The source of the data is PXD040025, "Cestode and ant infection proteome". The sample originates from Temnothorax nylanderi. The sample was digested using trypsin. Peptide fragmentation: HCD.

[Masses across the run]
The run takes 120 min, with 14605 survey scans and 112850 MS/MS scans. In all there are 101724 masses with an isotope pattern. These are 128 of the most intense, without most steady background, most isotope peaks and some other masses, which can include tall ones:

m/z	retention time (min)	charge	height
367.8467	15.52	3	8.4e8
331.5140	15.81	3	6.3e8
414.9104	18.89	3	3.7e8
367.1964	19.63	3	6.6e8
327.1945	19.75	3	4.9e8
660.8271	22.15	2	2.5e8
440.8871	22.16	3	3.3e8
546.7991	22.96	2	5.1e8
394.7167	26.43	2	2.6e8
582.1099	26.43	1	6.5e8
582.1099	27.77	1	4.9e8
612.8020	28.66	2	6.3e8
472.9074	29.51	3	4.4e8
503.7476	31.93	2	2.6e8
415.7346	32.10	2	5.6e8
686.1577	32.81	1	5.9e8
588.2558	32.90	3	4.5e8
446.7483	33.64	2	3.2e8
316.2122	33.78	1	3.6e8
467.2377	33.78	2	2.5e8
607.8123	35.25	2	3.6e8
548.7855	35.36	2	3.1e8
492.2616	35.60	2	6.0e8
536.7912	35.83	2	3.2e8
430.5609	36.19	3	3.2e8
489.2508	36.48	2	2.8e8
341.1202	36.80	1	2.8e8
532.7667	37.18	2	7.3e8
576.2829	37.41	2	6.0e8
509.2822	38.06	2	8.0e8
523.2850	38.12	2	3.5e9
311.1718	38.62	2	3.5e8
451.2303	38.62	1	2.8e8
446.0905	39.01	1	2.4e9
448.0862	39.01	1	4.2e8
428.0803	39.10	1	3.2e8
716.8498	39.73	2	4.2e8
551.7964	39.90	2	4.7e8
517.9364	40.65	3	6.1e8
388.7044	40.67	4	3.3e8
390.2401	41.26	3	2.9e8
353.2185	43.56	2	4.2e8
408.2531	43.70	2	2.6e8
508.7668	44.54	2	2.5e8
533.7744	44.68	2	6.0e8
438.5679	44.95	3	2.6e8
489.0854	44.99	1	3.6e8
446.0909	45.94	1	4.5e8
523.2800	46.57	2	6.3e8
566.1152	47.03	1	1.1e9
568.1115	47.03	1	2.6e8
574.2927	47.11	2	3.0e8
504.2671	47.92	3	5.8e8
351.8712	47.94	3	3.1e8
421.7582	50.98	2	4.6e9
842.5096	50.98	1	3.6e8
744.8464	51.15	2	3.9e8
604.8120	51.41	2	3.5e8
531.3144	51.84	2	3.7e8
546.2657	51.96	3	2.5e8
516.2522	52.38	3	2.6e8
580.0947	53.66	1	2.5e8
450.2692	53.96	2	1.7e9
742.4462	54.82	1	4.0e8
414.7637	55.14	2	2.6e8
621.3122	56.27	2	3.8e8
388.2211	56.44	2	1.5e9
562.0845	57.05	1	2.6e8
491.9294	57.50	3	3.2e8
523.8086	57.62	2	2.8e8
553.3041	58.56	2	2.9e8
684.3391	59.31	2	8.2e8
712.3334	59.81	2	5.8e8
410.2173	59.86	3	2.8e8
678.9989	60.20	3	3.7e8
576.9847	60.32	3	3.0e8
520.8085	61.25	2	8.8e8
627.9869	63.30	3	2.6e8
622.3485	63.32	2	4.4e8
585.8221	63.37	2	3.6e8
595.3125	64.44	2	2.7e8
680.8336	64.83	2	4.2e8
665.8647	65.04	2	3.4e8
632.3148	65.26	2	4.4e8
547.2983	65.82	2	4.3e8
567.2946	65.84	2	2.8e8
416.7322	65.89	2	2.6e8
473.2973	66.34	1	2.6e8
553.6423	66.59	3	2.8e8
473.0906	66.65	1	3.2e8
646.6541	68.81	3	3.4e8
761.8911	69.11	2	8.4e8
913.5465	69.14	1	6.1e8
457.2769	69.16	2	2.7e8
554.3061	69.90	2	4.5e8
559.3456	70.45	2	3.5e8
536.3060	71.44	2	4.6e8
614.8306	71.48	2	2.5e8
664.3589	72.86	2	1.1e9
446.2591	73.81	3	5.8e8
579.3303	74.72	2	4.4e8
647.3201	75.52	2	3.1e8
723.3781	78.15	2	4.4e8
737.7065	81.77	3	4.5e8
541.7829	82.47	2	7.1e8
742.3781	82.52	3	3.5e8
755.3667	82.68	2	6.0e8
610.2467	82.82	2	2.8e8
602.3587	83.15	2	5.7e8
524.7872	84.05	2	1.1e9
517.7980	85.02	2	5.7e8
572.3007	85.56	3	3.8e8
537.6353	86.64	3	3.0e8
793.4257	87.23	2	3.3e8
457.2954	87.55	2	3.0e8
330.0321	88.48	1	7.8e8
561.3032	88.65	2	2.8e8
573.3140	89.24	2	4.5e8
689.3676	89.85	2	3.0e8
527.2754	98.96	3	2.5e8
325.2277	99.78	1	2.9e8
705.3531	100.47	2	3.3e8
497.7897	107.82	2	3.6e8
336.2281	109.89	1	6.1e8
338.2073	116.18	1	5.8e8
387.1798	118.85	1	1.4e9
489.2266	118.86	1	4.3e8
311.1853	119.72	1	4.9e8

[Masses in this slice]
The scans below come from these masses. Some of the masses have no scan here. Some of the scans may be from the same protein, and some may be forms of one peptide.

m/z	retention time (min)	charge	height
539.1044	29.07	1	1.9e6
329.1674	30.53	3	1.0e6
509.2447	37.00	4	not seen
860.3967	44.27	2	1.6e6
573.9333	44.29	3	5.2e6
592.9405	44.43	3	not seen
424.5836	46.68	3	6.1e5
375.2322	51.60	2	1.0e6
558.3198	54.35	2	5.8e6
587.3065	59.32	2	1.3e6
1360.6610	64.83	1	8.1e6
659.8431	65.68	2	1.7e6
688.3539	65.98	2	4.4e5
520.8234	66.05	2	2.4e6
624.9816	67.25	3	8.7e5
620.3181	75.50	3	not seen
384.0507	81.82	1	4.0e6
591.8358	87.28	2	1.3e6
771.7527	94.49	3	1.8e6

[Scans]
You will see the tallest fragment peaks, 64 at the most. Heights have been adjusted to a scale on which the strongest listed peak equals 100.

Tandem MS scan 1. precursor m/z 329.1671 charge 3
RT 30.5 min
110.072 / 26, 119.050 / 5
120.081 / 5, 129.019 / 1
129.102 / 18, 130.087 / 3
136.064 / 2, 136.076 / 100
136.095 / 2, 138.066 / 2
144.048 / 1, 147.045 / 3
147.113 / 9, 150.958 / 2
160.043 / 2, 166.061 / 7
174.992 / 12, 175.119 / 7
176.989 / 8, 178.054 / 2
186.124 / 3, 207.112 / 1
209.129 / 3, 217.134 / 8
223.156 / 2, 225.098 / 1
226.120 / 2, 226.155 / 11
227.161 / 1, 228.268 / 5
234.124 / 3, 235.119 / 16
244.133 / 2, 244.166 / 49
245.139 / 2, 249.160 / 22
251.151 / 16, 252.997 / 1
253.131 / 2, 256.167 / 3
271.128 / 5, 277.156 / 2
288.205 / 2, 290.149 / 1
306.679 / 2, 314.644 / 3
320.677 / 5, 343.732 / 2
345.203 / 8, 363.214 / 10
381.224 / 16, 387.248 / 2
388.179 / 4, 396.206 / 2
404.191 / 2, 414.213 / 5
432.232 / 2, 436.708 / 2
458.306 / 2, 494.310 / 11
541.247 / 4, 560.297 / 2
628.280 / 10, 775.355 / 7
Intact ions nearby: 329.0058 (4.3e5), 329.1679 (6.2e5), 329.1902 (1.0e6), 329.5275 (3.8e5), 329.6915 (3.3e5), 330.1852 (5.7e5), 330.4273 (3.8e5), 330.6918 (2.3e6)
Candidate: LPFSHNDR
Confidence: 0.99
From: arginine kinase (DBV15_03098, A0A4S2KIB9, Temnothorax longispinosus)
Fragment annotation: 175.12 y1+; 290.15 y2+; 404.19 y3+; 541.25 y4+; 271.13 y4++; 628.28 y5+; 314.64 y5++; 775.36 y6+; 388.18 y6++; 436.71 y7++; 110.07 imm(H); 120.08 imm(F)

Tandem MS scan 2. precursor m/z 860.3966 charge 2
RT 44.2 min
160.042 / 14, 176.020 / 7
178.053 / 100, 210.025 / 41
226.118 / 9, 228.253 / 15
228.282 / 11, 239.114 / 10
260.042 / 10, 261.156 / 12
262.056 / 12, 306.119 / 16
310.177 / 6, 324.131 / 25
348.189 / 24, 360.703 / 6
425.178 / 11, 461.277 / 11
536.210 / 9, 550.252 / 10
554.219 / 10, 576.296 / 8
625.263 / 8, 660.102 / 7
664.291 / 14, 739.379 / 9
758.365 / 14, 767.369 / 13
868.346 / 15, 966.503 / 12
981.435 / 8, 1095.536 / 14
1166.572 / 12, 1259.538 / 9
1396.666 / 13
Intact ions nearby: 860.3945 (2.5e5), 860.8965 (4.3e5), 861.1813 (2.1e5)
Candidate: GEHTEAEGGIYDISNK
Confidence: 0.99
From: arginine kinase (DBV15_03098, A0A4S2KIB9, Temnothorax longispinosus)
Fragment annotation: 261.16 y2+; 348.19 y3+; 461.28 y4+; 576.30 y5+; 966.50 y9+; 1095.54 y10+; 1166.57 y11+; 1396.67 y13+; 767.37 y14++; 324.13 b3+; 425.18 b4+; 554.22 b5+; 625.26 b6+; 868.35 b9+; 981.44 b10+; 1259.54 b12+; 758.37 y14-H2O++; 306.12 b3-H2O+; 536.21 b5-H2O+; 239.11 int. HT

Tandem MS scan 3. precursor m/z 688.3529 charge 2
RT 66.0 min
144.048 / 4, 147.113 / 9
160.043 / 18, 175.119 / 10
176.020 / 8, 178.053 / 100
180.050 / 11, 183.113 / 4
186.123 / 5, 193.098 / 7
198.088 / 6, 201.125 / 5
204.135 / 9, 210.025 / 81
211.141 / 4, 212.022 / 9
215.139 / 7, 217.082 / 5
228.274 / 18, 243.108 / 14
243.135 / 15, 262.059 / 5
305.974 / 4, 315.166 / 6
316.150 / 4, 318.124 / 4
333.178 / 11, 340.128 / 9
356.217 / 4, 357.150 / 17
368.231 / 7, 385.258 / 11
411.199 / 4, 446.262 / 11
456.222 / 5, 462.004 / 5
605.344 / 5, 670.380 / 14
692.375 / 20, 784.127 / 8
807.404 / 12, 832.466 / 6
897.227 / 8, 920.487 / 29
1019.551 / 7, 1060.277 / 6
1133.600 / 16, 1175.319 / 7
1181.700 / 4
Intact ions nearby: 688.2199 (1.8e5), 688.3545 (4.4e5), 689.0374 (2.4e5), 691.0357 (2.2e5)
Candidate: (+57.02)-GQNVLDSGYPIR
Confidence: 0.70
From: ATP synthase subunit beta (LOC112461397, A0A6J1QPD0, Temnothorax curvispinosus), if the peptide is right
Fragment annotation: 175.12 y1+; 385.26 y3+; 605.34 y5+; 692.38 y6+; 807.40 y7+; 920.49 y8+; 1019.55 y9+; 1133.60 y10+; 243.11 b2+; 357.15 b3+; 456.22 b4+; 368.23 y3-NH3+; 340.13 b3-NH3+; 316.15 int. LDS

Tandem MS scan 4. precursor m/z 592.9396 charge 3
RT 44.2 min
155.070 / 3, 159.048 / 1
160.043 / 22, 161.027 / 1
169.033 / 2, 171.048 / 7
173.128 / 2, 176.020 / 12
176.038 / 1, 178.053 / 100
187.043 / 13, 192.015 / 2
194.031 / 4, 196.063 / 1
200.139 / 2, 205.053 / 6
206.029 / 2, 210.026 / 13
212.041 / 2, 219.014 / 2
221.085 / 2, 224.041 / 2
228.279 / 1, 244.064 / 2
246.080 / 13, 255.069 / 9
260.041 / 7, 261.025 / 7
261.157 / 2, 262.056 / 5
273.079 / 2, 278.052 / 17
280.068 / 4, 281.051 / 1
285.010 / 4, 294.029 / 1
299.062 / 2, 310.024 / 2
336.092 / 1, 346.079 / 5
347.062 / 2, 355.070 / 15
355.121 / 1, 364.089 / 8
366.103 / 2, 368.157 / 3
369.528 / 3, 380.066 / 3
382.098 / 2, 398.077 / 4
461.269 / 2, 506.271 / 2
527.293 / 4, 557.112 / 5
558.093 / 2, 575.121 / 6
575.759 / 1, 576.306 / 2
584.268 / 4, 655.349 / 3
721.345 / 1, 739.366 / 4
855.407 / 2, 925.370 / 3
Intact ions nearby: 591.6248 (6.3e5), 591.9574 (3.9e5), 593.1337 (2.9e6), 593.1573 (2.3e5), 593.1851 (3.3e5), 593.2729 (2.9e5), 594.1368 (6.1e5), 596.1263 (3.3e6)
Candidate: (+57.02)-GEHTEAEGGIYDISNK
Confidence: 0.25
Competing matches: GEH(+57.02)TEAEGGIYDISNK (0.10)
These differ only in where the modification sits.
From: arginine kinase (DBV15_03098, A0A4S2KIB9, Temnothorax longispinosus), if the peptide is right
Fragment annotation, assuming the first: 261.16 y2+; 576.31 y5+; 739.37 y6+; 925.37 b9+

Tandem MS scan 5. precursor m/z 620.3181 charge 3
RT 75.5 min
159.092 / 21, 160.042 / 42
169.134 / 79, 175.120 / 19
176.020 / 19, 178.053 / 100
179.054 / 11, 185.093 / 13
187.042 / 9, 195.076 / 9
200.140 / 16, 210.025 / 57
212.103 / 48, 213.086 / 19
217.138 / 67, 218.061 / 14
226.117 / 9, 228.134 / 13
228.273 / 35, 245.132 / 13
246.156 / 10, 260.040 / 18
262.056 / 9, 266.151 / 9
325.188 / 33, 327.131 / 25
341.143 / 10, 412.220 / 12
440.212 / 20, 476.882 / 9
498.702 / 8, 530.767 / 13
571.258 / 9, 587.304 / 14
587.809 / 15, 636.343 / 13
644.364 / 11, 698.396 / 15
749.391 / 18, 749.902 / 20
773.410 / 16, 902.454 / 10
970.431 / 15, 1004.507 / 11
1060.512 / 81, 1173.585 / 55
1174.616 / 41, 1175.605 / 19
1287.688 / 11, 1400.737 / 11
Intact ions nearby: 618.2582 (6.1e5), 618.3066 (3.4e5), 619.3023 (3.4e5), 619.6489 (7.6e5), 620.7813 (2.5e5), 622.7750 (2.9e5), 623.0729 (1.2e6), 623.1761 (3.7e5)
Candidate: IMDPNIIGTEHYNIAR picked at isotope +2
Confidence: 0.99
From: ATP synthase subunit beta (LOC112461397, A0A6J1QPD0, Temnothorax curvispinosus)
Fragment annotation: 175.12 y1+; 246.16 y2+; 636.34 y5+; 773.41 y6+; 902.45 y7+; 1060.51 y9+; 530.77 y9++; 1173.59 y10+; 587.30 y10++; 1400.74 y12+; 749.39 y13++; 245.13 b2+; 571.26 b5+; 217.14 a2+; 325.19 int. PNI; 327.13 int. DPN; 440.21 int. DPNI; 587.81 y10++ M+1

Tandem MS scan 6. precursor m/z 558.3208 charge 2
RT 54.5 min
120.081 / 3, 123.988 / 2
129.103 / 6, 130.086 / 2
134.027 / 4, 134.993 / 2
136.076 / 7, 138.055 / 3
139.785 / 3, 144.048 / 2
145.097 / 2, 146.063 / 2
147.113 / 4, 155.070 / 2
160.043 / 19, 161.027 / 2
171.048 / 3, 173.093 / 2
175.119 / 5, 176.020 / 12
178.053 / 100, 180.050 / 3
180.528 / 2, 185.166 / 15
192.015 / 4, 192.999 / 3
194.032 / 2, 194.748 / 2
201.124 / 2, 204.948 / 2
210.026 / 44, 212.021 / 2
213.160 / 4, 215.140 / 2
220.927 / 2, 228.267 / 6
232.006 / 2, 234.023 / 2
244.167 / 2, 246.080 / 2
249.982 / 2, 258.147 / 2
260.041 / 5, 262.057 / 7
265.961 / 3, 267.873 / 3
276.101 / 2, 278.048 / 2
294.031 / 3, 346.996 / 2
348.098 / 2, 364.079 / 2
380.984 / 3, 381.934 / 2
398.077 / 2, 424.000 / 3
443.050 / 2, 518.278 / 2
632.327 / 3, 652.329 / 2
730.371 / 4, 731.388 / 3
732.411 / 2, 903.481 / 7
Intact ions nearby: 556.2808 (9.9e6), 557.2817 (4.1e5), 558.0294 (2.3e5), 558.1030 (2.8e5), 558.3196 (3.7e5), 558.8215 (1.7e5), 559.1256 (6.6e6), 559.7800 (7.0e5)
Candidate: LVTAVNEIEK
Confidence: 0.90
From: arginine kinase (DBV15_03098, A0A4S2KIB9, Temnothorax longispinosus)
Fragment annotation: 147.11 y1+; 518.28 y4+; 632.33 y5+; 731.39 y6+; 903.48 y8+; 213.16 b2+; 129.10 y1-H2O+; 130.09 y1-NH3+; 258.15 y2-H2O+; 185.17 a2+

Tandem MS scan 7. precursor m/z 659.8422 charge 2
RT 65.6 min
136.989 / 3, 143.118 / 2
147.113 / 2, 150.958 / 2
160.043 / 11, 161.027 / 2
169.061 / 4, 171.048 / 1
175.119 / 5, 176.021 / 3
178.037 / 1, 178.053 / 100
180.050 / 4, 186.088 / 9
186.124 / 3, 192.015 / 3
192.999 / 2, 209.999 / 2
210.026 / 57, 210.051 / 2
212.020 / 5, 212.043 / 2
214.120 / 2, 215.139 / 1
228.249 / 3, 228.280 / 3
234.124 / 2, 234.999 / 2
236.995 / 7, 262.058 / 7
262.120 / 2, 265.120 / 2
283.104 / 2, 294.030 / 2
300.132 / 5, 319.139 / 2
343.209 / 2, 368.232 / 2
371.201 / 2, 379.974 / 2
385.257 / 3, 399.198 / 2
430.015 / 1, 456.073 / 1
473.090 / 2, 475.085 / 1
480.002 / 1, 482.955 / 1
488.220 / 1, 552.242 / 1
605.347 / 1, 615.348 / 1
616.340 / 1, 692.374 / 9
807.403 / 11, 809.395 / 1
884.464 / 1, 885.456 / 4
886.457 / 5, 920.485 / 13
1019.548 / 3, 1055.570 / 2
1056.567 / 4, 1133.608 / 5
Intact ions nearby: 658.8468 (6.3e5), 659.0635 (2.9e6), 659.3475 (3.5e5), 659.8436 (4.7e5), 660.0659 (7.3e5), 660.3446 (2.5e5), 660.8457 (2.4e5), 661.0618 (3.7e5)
Candidate: GQNVLDSGYPIR
Confidence: 0.99
From: ATP synthase subunit beta (LOC112461397, A0A6J1QPD0, Temnothorax curvispinosus)
Fragment annotation: 175.12 y1+; 385.26 y3+; 605.35 y5+; 692.37 y6+; 807.40 y7+; 920.49 y8+; 1019.55 y9+; 1133.61 y10+; 186.09 b2+; 300.13 b3+; 399.20 b4+; 368.23 y3-NH3+; 169.06 b2-NH3+; 283.10 b3-NH3+

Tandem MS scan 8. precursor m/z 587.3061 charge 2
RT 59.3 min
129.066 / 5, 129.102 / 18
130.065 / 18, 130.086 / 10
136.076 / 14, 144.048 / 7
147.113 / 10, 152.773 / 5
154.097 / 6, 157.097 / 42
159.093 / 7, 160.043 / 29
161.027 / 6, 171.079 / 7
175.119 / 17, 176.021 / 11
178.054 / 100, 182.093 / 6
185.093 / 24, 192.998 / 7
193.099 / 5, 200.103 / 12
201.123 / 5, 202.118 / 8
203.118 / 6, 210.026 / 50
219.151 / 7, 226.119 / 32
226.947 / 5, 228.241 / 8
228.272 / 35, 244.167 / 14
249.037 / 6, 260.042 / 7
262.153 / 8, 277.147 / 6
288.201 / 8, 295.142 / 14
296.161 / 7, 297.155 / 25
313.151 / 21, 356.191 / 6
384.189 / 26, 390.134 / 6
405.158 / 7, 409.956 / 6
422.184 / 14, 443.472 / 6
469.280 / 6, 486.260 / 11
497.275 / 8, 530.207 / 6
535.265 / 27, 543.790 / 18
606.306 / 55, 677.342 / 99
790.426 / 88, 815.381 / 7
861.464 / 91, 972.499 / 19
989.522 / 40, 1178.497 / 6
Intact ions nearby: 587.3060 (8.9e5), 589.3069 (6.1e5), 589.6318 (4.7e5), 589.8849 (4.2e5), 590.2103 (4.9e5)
Candidate: SPQALAALC(+57.02)SR
Confidence: 0.99
From: ATP synthase subunit f, mitochondrial (LOC112455453, A0A6J1PTE6, Temnothorax curvispinosus)
Fragment annotation: 175.12 y1+; 262.15 y2+; 422.18 y3+; 535.27 y4+; 606.31 y5+; 677.34 y6+; 790.43 y7+; 861.46 y8+; 989.52 y9+; 543.79 y10++; 185.09 b2+; 313.15 b3+; 384.19 b4+; 497.28 b5+; 405.16 y3-NH3+; 972.50 y9-NH3+; 486.26 y9-H2O++; 295.14 b3-H2O+; 157.10 a2+; 356.19 a4+; 469.28 a5+; 200.10 int. QA; 226.12 int. PQ; 297.16 int. PQA

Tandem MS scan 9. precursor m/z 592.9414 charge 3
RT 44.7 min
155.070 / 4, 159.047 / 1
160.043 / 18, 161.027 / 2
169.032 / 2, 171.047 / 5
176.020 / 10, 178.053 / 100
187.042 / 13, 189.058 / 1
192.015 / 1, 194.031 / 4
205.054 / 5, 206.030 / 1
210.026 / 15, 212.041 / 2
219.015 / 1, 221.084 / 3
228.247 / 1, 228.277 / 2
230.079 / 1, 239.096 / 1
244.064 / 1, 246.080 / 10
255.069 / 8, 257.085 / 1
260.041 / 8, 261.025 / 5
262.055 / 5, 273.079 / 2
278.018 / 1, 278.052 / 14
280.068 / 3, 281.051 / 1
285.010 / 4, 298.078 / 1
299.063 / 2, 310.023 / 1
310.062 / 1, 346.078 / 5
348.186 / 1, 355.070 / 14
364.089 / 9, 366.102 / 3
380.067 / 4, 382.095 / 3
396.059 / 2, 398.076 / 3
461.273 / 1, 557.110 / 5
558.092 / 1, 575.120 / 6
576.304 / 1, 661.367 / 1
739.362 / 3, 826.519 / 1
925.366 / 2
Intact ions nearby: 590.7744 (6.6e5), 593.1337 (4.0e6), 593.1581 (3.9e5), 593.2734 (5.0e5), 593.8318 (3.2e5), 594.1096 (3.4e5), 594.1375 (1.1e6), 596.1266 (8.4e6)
Candidate: (+57.02)-GEHTEAEGGIYDISNK
Confidence: 0.20
Competing matches: GEH(+57.02)TEAEGGIYDISNK (0.10)
These differ only in where the modification sits.
From: arginine kinase (DBV15_03098, A0A4S2KIB9, Temnothorax longispinosus), if the peptide is right
Fragment annotation, assuming the first: 348.19 y3+; 461.27 y4+; 576.30 y5+; 739.36 y6+; 925.37 b9+

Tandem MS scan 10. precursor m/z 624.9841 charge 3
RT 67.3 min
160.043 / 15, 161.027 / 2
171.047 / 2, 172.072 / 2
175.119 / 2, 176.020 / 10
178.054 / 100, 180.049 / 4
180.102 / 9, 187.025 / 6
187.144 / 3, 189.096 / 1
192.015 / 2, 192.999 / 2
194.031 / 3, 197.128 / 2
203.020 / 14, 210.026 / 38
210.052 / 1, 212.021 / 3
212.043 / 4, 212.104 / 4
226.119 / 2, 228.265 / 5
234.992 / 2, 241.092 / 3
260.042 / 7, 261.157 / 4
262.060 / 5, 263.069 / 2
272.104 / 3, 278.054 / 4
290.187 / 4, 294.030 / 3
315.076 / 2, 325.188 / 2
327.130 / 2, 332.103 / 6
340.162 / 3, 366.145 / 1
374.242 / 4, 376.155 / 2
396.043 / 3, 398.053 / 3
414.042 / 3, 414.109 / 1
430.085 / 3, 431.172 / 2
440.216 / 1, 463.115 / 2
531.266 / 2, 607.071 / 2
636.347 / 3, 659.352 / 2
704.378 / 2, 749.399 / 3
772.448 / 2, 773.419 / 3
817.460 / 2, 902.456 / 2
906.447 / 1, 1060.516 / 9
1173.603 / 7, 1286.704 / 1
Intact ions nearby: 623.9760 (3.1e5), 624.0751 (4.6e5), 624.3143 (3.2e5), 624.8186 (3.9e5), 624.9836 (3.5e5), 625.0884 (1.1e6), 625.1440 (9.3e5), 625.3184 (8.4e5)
Candidate: IM(+15.99)DPNIIGTEHYNIAR
Confidence: 0.90
From: ATP synthase subunit beta (LOC112461397, A0A6J1QPD0, Temnothorax curvispinosus)
Fragment annotation: 175.12 y1+; 636.35 y5+; 773.42 y6+; 902.46 y7+; 1060.52 y9+; 1173.60 y10+; 1286.70 y11+; 749.40 y13++; 376.16 b3+; 197.13 b2-CH4SO+

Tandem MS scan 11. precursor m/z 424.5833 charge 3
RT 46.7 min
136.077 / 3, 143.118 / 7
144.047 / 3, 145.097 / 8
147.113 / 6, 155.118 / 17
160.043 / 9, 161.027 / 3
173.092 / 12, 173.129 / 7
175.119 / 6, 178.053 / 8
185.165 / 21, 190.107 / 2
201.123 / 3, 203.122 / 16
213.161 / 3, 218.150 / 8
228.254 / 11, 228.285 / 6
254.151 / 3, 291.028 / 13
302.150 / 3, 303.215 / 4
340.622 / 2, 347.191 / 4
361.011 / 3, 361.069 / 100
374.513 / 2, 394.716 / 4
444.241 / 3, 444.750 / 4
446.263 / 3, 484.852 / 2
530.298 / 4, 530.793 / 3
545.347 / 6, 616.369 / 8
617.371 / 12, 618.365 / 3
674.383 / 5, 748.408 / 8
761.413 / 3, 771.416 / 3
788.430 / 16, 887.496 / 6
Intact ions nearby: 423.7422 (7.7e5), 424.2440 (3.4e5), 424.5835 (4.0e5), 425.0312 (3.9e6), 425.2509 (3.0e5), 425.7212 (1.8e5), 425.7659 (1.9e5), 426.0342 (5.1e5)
Against scan 6, this peptide measures about 156.10 Da heavier. Shared peaks include that scan's b2+. Moved by the same mass: scan 6's y1+ to 303.22 (y2+ here), y4+ to 674.38 (y5+ here), y5+ to 788.43 (y6+ here), y6+ to 887.50 (y7+ here).
Candidate: LVTAVNEIEKR
Confidence: 0.99
From: arginine kinase (DBV15_03098, A0A4S2KIB9, Temnothorax longispinosus)
Fragment annotation: 175.12 y1+; 303.22 y2+; 545.35 y4+; 674.38 y5+; 788.43 y6+; 394.72 y6++; 887.50 y7+; 530.30 y9++; 213.16 b2+; 185.17 a2+

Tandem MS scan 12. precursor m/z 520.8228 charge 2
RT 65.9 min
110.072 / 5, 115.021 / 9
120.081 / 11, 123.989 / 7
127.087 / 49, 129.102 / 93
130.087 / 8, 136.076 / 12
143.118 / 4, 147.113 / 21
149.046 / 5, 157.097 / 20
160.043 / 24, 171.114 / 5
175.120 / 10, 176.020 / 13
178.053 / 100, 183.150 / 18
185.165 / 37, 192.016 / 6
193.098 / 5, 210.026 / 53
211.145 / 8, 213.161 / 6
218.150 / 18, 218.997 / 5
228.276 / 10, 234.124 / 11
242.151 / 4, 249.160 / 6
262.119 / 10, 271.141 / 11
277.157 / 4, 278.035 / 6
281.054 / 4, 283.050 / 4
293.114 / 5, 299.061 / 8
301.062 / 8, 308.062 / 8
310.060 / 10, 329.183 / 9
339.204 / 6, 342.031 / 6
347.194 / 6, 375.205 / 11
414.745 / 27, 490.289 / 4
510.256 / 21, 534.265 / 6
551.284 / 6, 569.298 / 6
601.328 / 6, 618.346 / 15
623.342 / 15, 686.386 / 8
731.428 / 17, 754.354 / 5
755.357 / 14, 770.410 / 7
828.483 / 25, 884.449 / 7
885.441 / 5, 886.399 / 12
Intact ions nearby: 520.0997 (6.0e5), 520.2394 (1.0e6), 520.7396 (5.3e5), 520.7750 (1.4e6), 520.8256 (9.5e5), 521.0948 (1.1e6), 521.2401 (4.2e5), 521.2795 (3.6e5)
Candidate: LVPLQETIK
Confidence: 0.99
From: ATP synthase subunit beta (LOC112461397, A0A6J1QPD0, Temnothorax curvispinosus)
Fragment annotation: 147.11 y1+; 490.29 y4+; 618.35 y5+; 731.43 y6+; 828.48 y7+; 414.75 y7++; 213.16 b2+; 129.10 y1-H2O+; 130.09 y1-NH3+; 185.17 a2+
Probable co-eluting peptide: GVNFIYEAK/2 at m/z 520.78, with 157.10 b2+; 218.15 y2+; 271.14 b3+; 347.19 y3+; 510.26 y4+; 623.34 y5+; 770.41 y6+; 884.45 y7+

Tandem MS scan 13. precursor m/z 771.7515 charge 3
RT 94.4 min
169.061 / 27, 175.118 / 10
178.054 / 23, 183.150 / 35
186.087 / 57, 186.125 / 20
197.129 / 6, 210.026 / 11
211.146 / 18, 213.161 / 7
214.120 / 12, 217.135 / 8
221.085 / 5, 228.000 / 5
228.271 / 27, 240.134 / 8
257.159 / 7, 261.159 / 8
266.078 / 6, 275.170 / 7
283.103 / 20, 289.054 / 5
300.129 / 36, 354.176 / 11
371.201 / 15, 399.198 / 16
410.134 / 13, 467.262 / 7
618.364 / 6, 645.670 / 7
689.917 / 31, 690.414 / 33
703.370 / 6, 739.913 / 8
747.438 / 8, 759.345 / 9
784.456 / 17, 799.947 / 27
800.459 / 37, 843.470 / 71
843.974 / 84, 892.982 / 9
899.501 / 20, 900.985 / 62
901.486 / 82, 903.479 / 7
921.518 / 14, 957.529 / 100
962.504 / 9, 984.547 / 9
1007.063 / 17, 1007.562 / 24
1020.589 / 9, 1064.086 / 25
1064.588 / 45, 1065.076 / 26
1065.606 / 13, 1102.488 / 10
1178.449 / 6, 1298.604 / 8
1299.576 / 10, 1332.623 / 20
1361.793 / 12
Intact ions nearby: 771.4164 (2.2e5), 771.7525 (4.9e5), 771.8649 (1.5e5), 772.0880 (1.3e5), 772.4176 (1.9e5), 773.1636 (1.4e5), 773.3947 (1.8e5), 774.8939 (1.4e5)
Candidate: GQNVLDSGYPIRIPVGAETLGR picked at isotope +1
Confidence: 0.90
From: ATP synthase subunit beta (LOC112461397, A0A6J1QPD0, Temnothorax curvispinosus)
Fragment annotation: 175.12 y1+; 703.37 y7+; 899.50 y9+; 689.92 y13++; 799.95 y15++; 843.47 y16++; 900.99 y17++; 957.53 y18++; 1007.06 y19++; 1064.09 y20++; 186.09 b2+; 300.13 b3+; 399.20 b4+; 1361.79 y13-NH3+; 169.06 b2-NH3+; 283.10 b3-NH3+; 371.20 a4+; 183.15 int. PI-CO; 186.13 int. NV-CO; 197.13 int. PV; 211.15 int. PI; 213.16 int. VL; 214.12 int. NV; 690.41 y13++ M+1; 843.97 y16++ M+1; 901.49 y17++ M+1; 1007.56 y19++ M+1; 1064.59 y20++ M+1

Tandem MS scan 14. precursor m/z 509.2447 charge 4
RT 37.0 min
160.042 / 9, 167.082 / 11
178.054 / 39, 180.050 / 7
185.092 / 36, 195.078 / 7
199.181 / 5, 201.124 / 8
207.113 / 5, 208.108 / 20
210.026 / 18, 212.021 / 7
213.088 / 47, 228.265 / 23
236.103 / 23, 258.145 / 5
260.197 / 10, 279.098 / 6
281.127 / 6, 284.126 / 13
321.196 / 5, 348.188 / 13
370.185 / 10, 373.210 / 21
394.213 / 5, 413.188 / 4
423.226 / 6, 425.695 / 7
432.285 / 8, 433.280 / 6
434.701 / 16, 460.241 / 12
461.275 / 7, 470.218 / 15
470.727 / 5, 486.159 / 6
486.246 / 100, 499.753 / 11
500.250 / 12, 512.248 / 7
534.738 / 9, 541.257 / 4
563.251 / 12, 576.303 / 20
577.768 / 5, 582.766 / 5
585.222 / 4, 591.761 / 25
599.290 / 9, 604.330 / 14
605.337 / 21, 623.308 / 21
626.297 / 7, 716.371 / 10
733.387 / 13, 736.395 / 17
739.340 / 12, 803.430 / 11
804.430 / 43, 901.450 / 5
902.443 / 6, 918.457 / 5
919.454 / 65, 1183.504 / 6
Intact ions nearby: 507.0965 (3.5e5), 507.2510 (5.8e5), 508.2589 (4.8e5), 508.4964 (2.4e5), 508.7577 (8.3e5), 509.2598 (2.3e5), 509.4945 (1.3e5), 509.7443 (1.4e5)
Relative to scan 2, this peptide measures about 314.17 Da heavier. The peaks in common include scan 2's y3+, y4+ and y5+. Moved by the same mass: that scan's b4+ to 739.34 (b7+ here).
Candidate: GTRGEHTEAEGGIYDISNK
Confidence: 0.99
From: arginine kinase (DBV15_03098, A0A4S2KIB9, Temnothorax longispinosus)
Fragment annotation: 348.19 y3+; 461.28 y4+; 576.30 y5+; 739.34 b7+; 370.19 b7++; 434.70 b8++; 470.22 b9++; 534.74 b10++; 563.25 b11++; 591.76 b12++; 425.70 b8-H2O++; 582.77 b12-H2O++

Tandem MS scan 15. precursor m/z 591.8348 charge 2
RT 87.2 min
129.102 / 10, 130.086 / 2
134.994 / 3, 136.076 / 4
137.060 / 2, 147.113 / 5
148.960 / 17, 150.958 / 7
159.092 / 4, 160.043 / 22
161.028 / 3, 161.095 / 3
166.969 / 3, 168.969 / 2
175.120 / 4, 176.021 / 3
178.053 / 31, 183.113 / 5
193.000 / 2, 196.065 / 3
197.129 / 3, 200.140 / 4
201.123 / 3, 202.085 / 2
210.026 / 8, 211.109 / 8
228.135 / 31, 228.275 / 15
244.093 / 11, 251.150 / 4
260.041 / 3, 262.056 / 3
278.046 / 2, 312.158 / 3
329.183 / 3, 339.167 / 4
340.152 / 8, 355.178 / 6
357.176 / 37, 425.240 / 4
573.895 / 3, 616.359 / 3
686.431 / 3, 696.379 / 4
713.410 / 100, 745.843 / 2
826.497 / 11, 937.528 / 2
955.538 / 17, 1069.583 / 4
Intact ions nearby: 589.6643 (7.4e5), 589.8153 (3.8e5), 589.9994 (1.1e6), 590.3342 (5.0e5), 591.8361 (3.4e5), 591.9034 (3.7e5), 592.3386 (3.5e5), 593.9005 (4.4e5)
Candidate: LNEIPAWIAR
Confidence: 0.99
From: ATP synthase subunit f, mitochondrial (LOC112455453, A0A6J1PTE6, Temnothorax curvispinosus)
Fragment annotation: 175.12 y1+; 616.36 y5+; 713.41 y6+; 826.50 y7+; 955.54 y8+; 1069.58 y9+; 228.14 b2+; 357.18 b3+; 696.38 y6-NH3+; 211.11 b2-NH3+; 339.17 b3-H2O+; 340.15 b3-NH3+; 200.14 a2+; 329.18 a3+; 244.09 int. NE; 355.18 int. PAW; 159.09 imm(W)

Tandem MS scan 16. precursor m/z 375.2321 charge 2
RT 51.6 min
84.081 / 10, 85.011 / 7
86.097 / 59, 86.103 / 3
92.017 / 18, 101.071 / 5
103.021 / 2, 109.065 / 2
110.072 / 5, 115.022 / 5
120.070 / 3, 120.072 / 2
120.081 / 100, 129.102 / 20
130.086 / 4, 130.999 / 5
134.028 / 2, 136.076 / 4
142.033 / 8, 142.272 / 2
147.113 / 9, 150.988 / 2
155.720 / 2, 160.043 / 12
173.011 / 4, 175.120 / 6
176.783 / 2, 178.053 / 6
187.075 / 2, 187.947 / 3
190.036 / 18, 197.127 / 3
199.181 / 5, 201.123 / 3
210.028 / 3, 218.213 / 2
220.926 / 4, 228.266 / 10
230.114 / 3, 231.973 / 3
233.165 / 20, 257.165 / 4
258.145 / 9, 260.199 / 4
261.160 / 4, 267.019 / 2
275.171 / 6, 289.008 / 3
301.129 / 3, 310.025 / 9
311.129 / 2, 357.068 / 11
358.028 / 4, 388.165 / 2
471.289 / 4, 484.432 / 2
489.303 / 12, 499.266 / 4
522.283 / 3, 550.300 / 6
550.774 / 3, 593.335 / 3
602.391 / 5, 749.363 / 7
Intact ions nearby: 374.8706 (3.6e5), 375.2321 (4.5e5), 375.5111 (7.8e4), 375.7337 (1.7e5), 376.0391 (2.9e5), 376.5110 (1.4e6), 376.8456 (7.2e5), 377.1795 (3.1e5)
Candidate: no reliable match

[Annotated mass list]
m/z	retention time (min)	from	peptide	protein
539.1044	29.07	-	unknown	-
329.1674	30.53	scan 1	LPFSHNDR	arginine kinase (A0A4S2KIB9)
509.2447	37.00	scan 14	GTRGEHTEAEGGIYDISNK	arginine kinase (A0A4S2KIB9)
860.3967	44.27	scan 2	GEHTEAEGGIYDISNK	arginine kinase (A0A4S2KIB9)
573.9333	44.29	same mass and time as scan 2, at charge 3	GEHTEAEGGIYDISNK	arginine kinase (A0A4S2KIB9)
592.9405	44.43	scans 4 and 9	(+57.02)-GEHTEAEGGIYDISNK (only a guess)	arginine kinase (A0A4S2KIB9), if the peptide is right
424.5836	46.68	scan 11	LVTAVNEIEKR	arginine kinase (A0A4S2KIB9)
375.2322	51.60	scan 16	unknown	-
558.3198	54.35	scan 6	LVTAVNEIEK	arginine kinase (A0A4S2KIB9)
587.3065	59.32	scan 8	SPQALAALC(+57.02)SR	ATP synthase subunit f, mitochondrial (A0A6J1PTE6)
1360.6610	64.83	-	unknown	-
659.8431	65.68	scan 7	GQNVLDSGYPIR	ATP synthase subunit beta (A0A6J1QPD0)
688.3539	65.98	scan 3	(+57.02)-GQNVLDSGYPIR (uncertain)	ATP synthase subunit beta (A0A6J1QPD0), if the peptide is right
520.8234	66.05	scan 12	LVPLQETIK	ATP synthase subunit beta (A0A6J1QPD0)
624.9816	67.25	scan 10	IM(+15.99)DPNIIGTEHYNIAR	ATP synthase subunit beta (A0A6J1QPD0)
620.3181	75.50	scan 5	IMDPNIIGTEHYNIAR picked at isotope +2	ATP synthase subunit beta (A0A6J1QPD0)
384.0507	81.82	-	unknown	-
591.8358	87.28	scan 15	LNEIPAWIAR	ATP synthase subunit f, mitochondrial (A0A6J1PTE6)
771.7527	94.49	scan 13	GQNVLDSGYPIRIPVGAETLGR picked at isotope +1	ATP synthase subunit beta (A0A6J1QPD0)

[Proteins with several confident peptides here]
- Scans 1, 2, 6, 11 and 14: 5 peptides of arginine kinase (DBV15_03098, A0A4S2KIB9, Temnothorax longispinosus). These scans cover residues 245-263 and 309-327 of its 355 residues. Scans 4 and 9 may belong here too.
- Scans 5, 7, 10, 12 and 13: 4 peptides of ATP synthase subunit beta (LOC112461397, A0A6J1QPD0, Temnothorax curvispinosus). These scans cover residues 83-104, 368-383 and 442-450 of its 487 residues. Scan 3 may belong here too.
- Scans 8 and 15: 2 peptides of ATP synthase subunit f, mitochondrial (LOC112455453, A0A6J1PTE6, Temnothorax curvispinosus). These scans cover residues 40-49 and 53-63 of its 111 residues.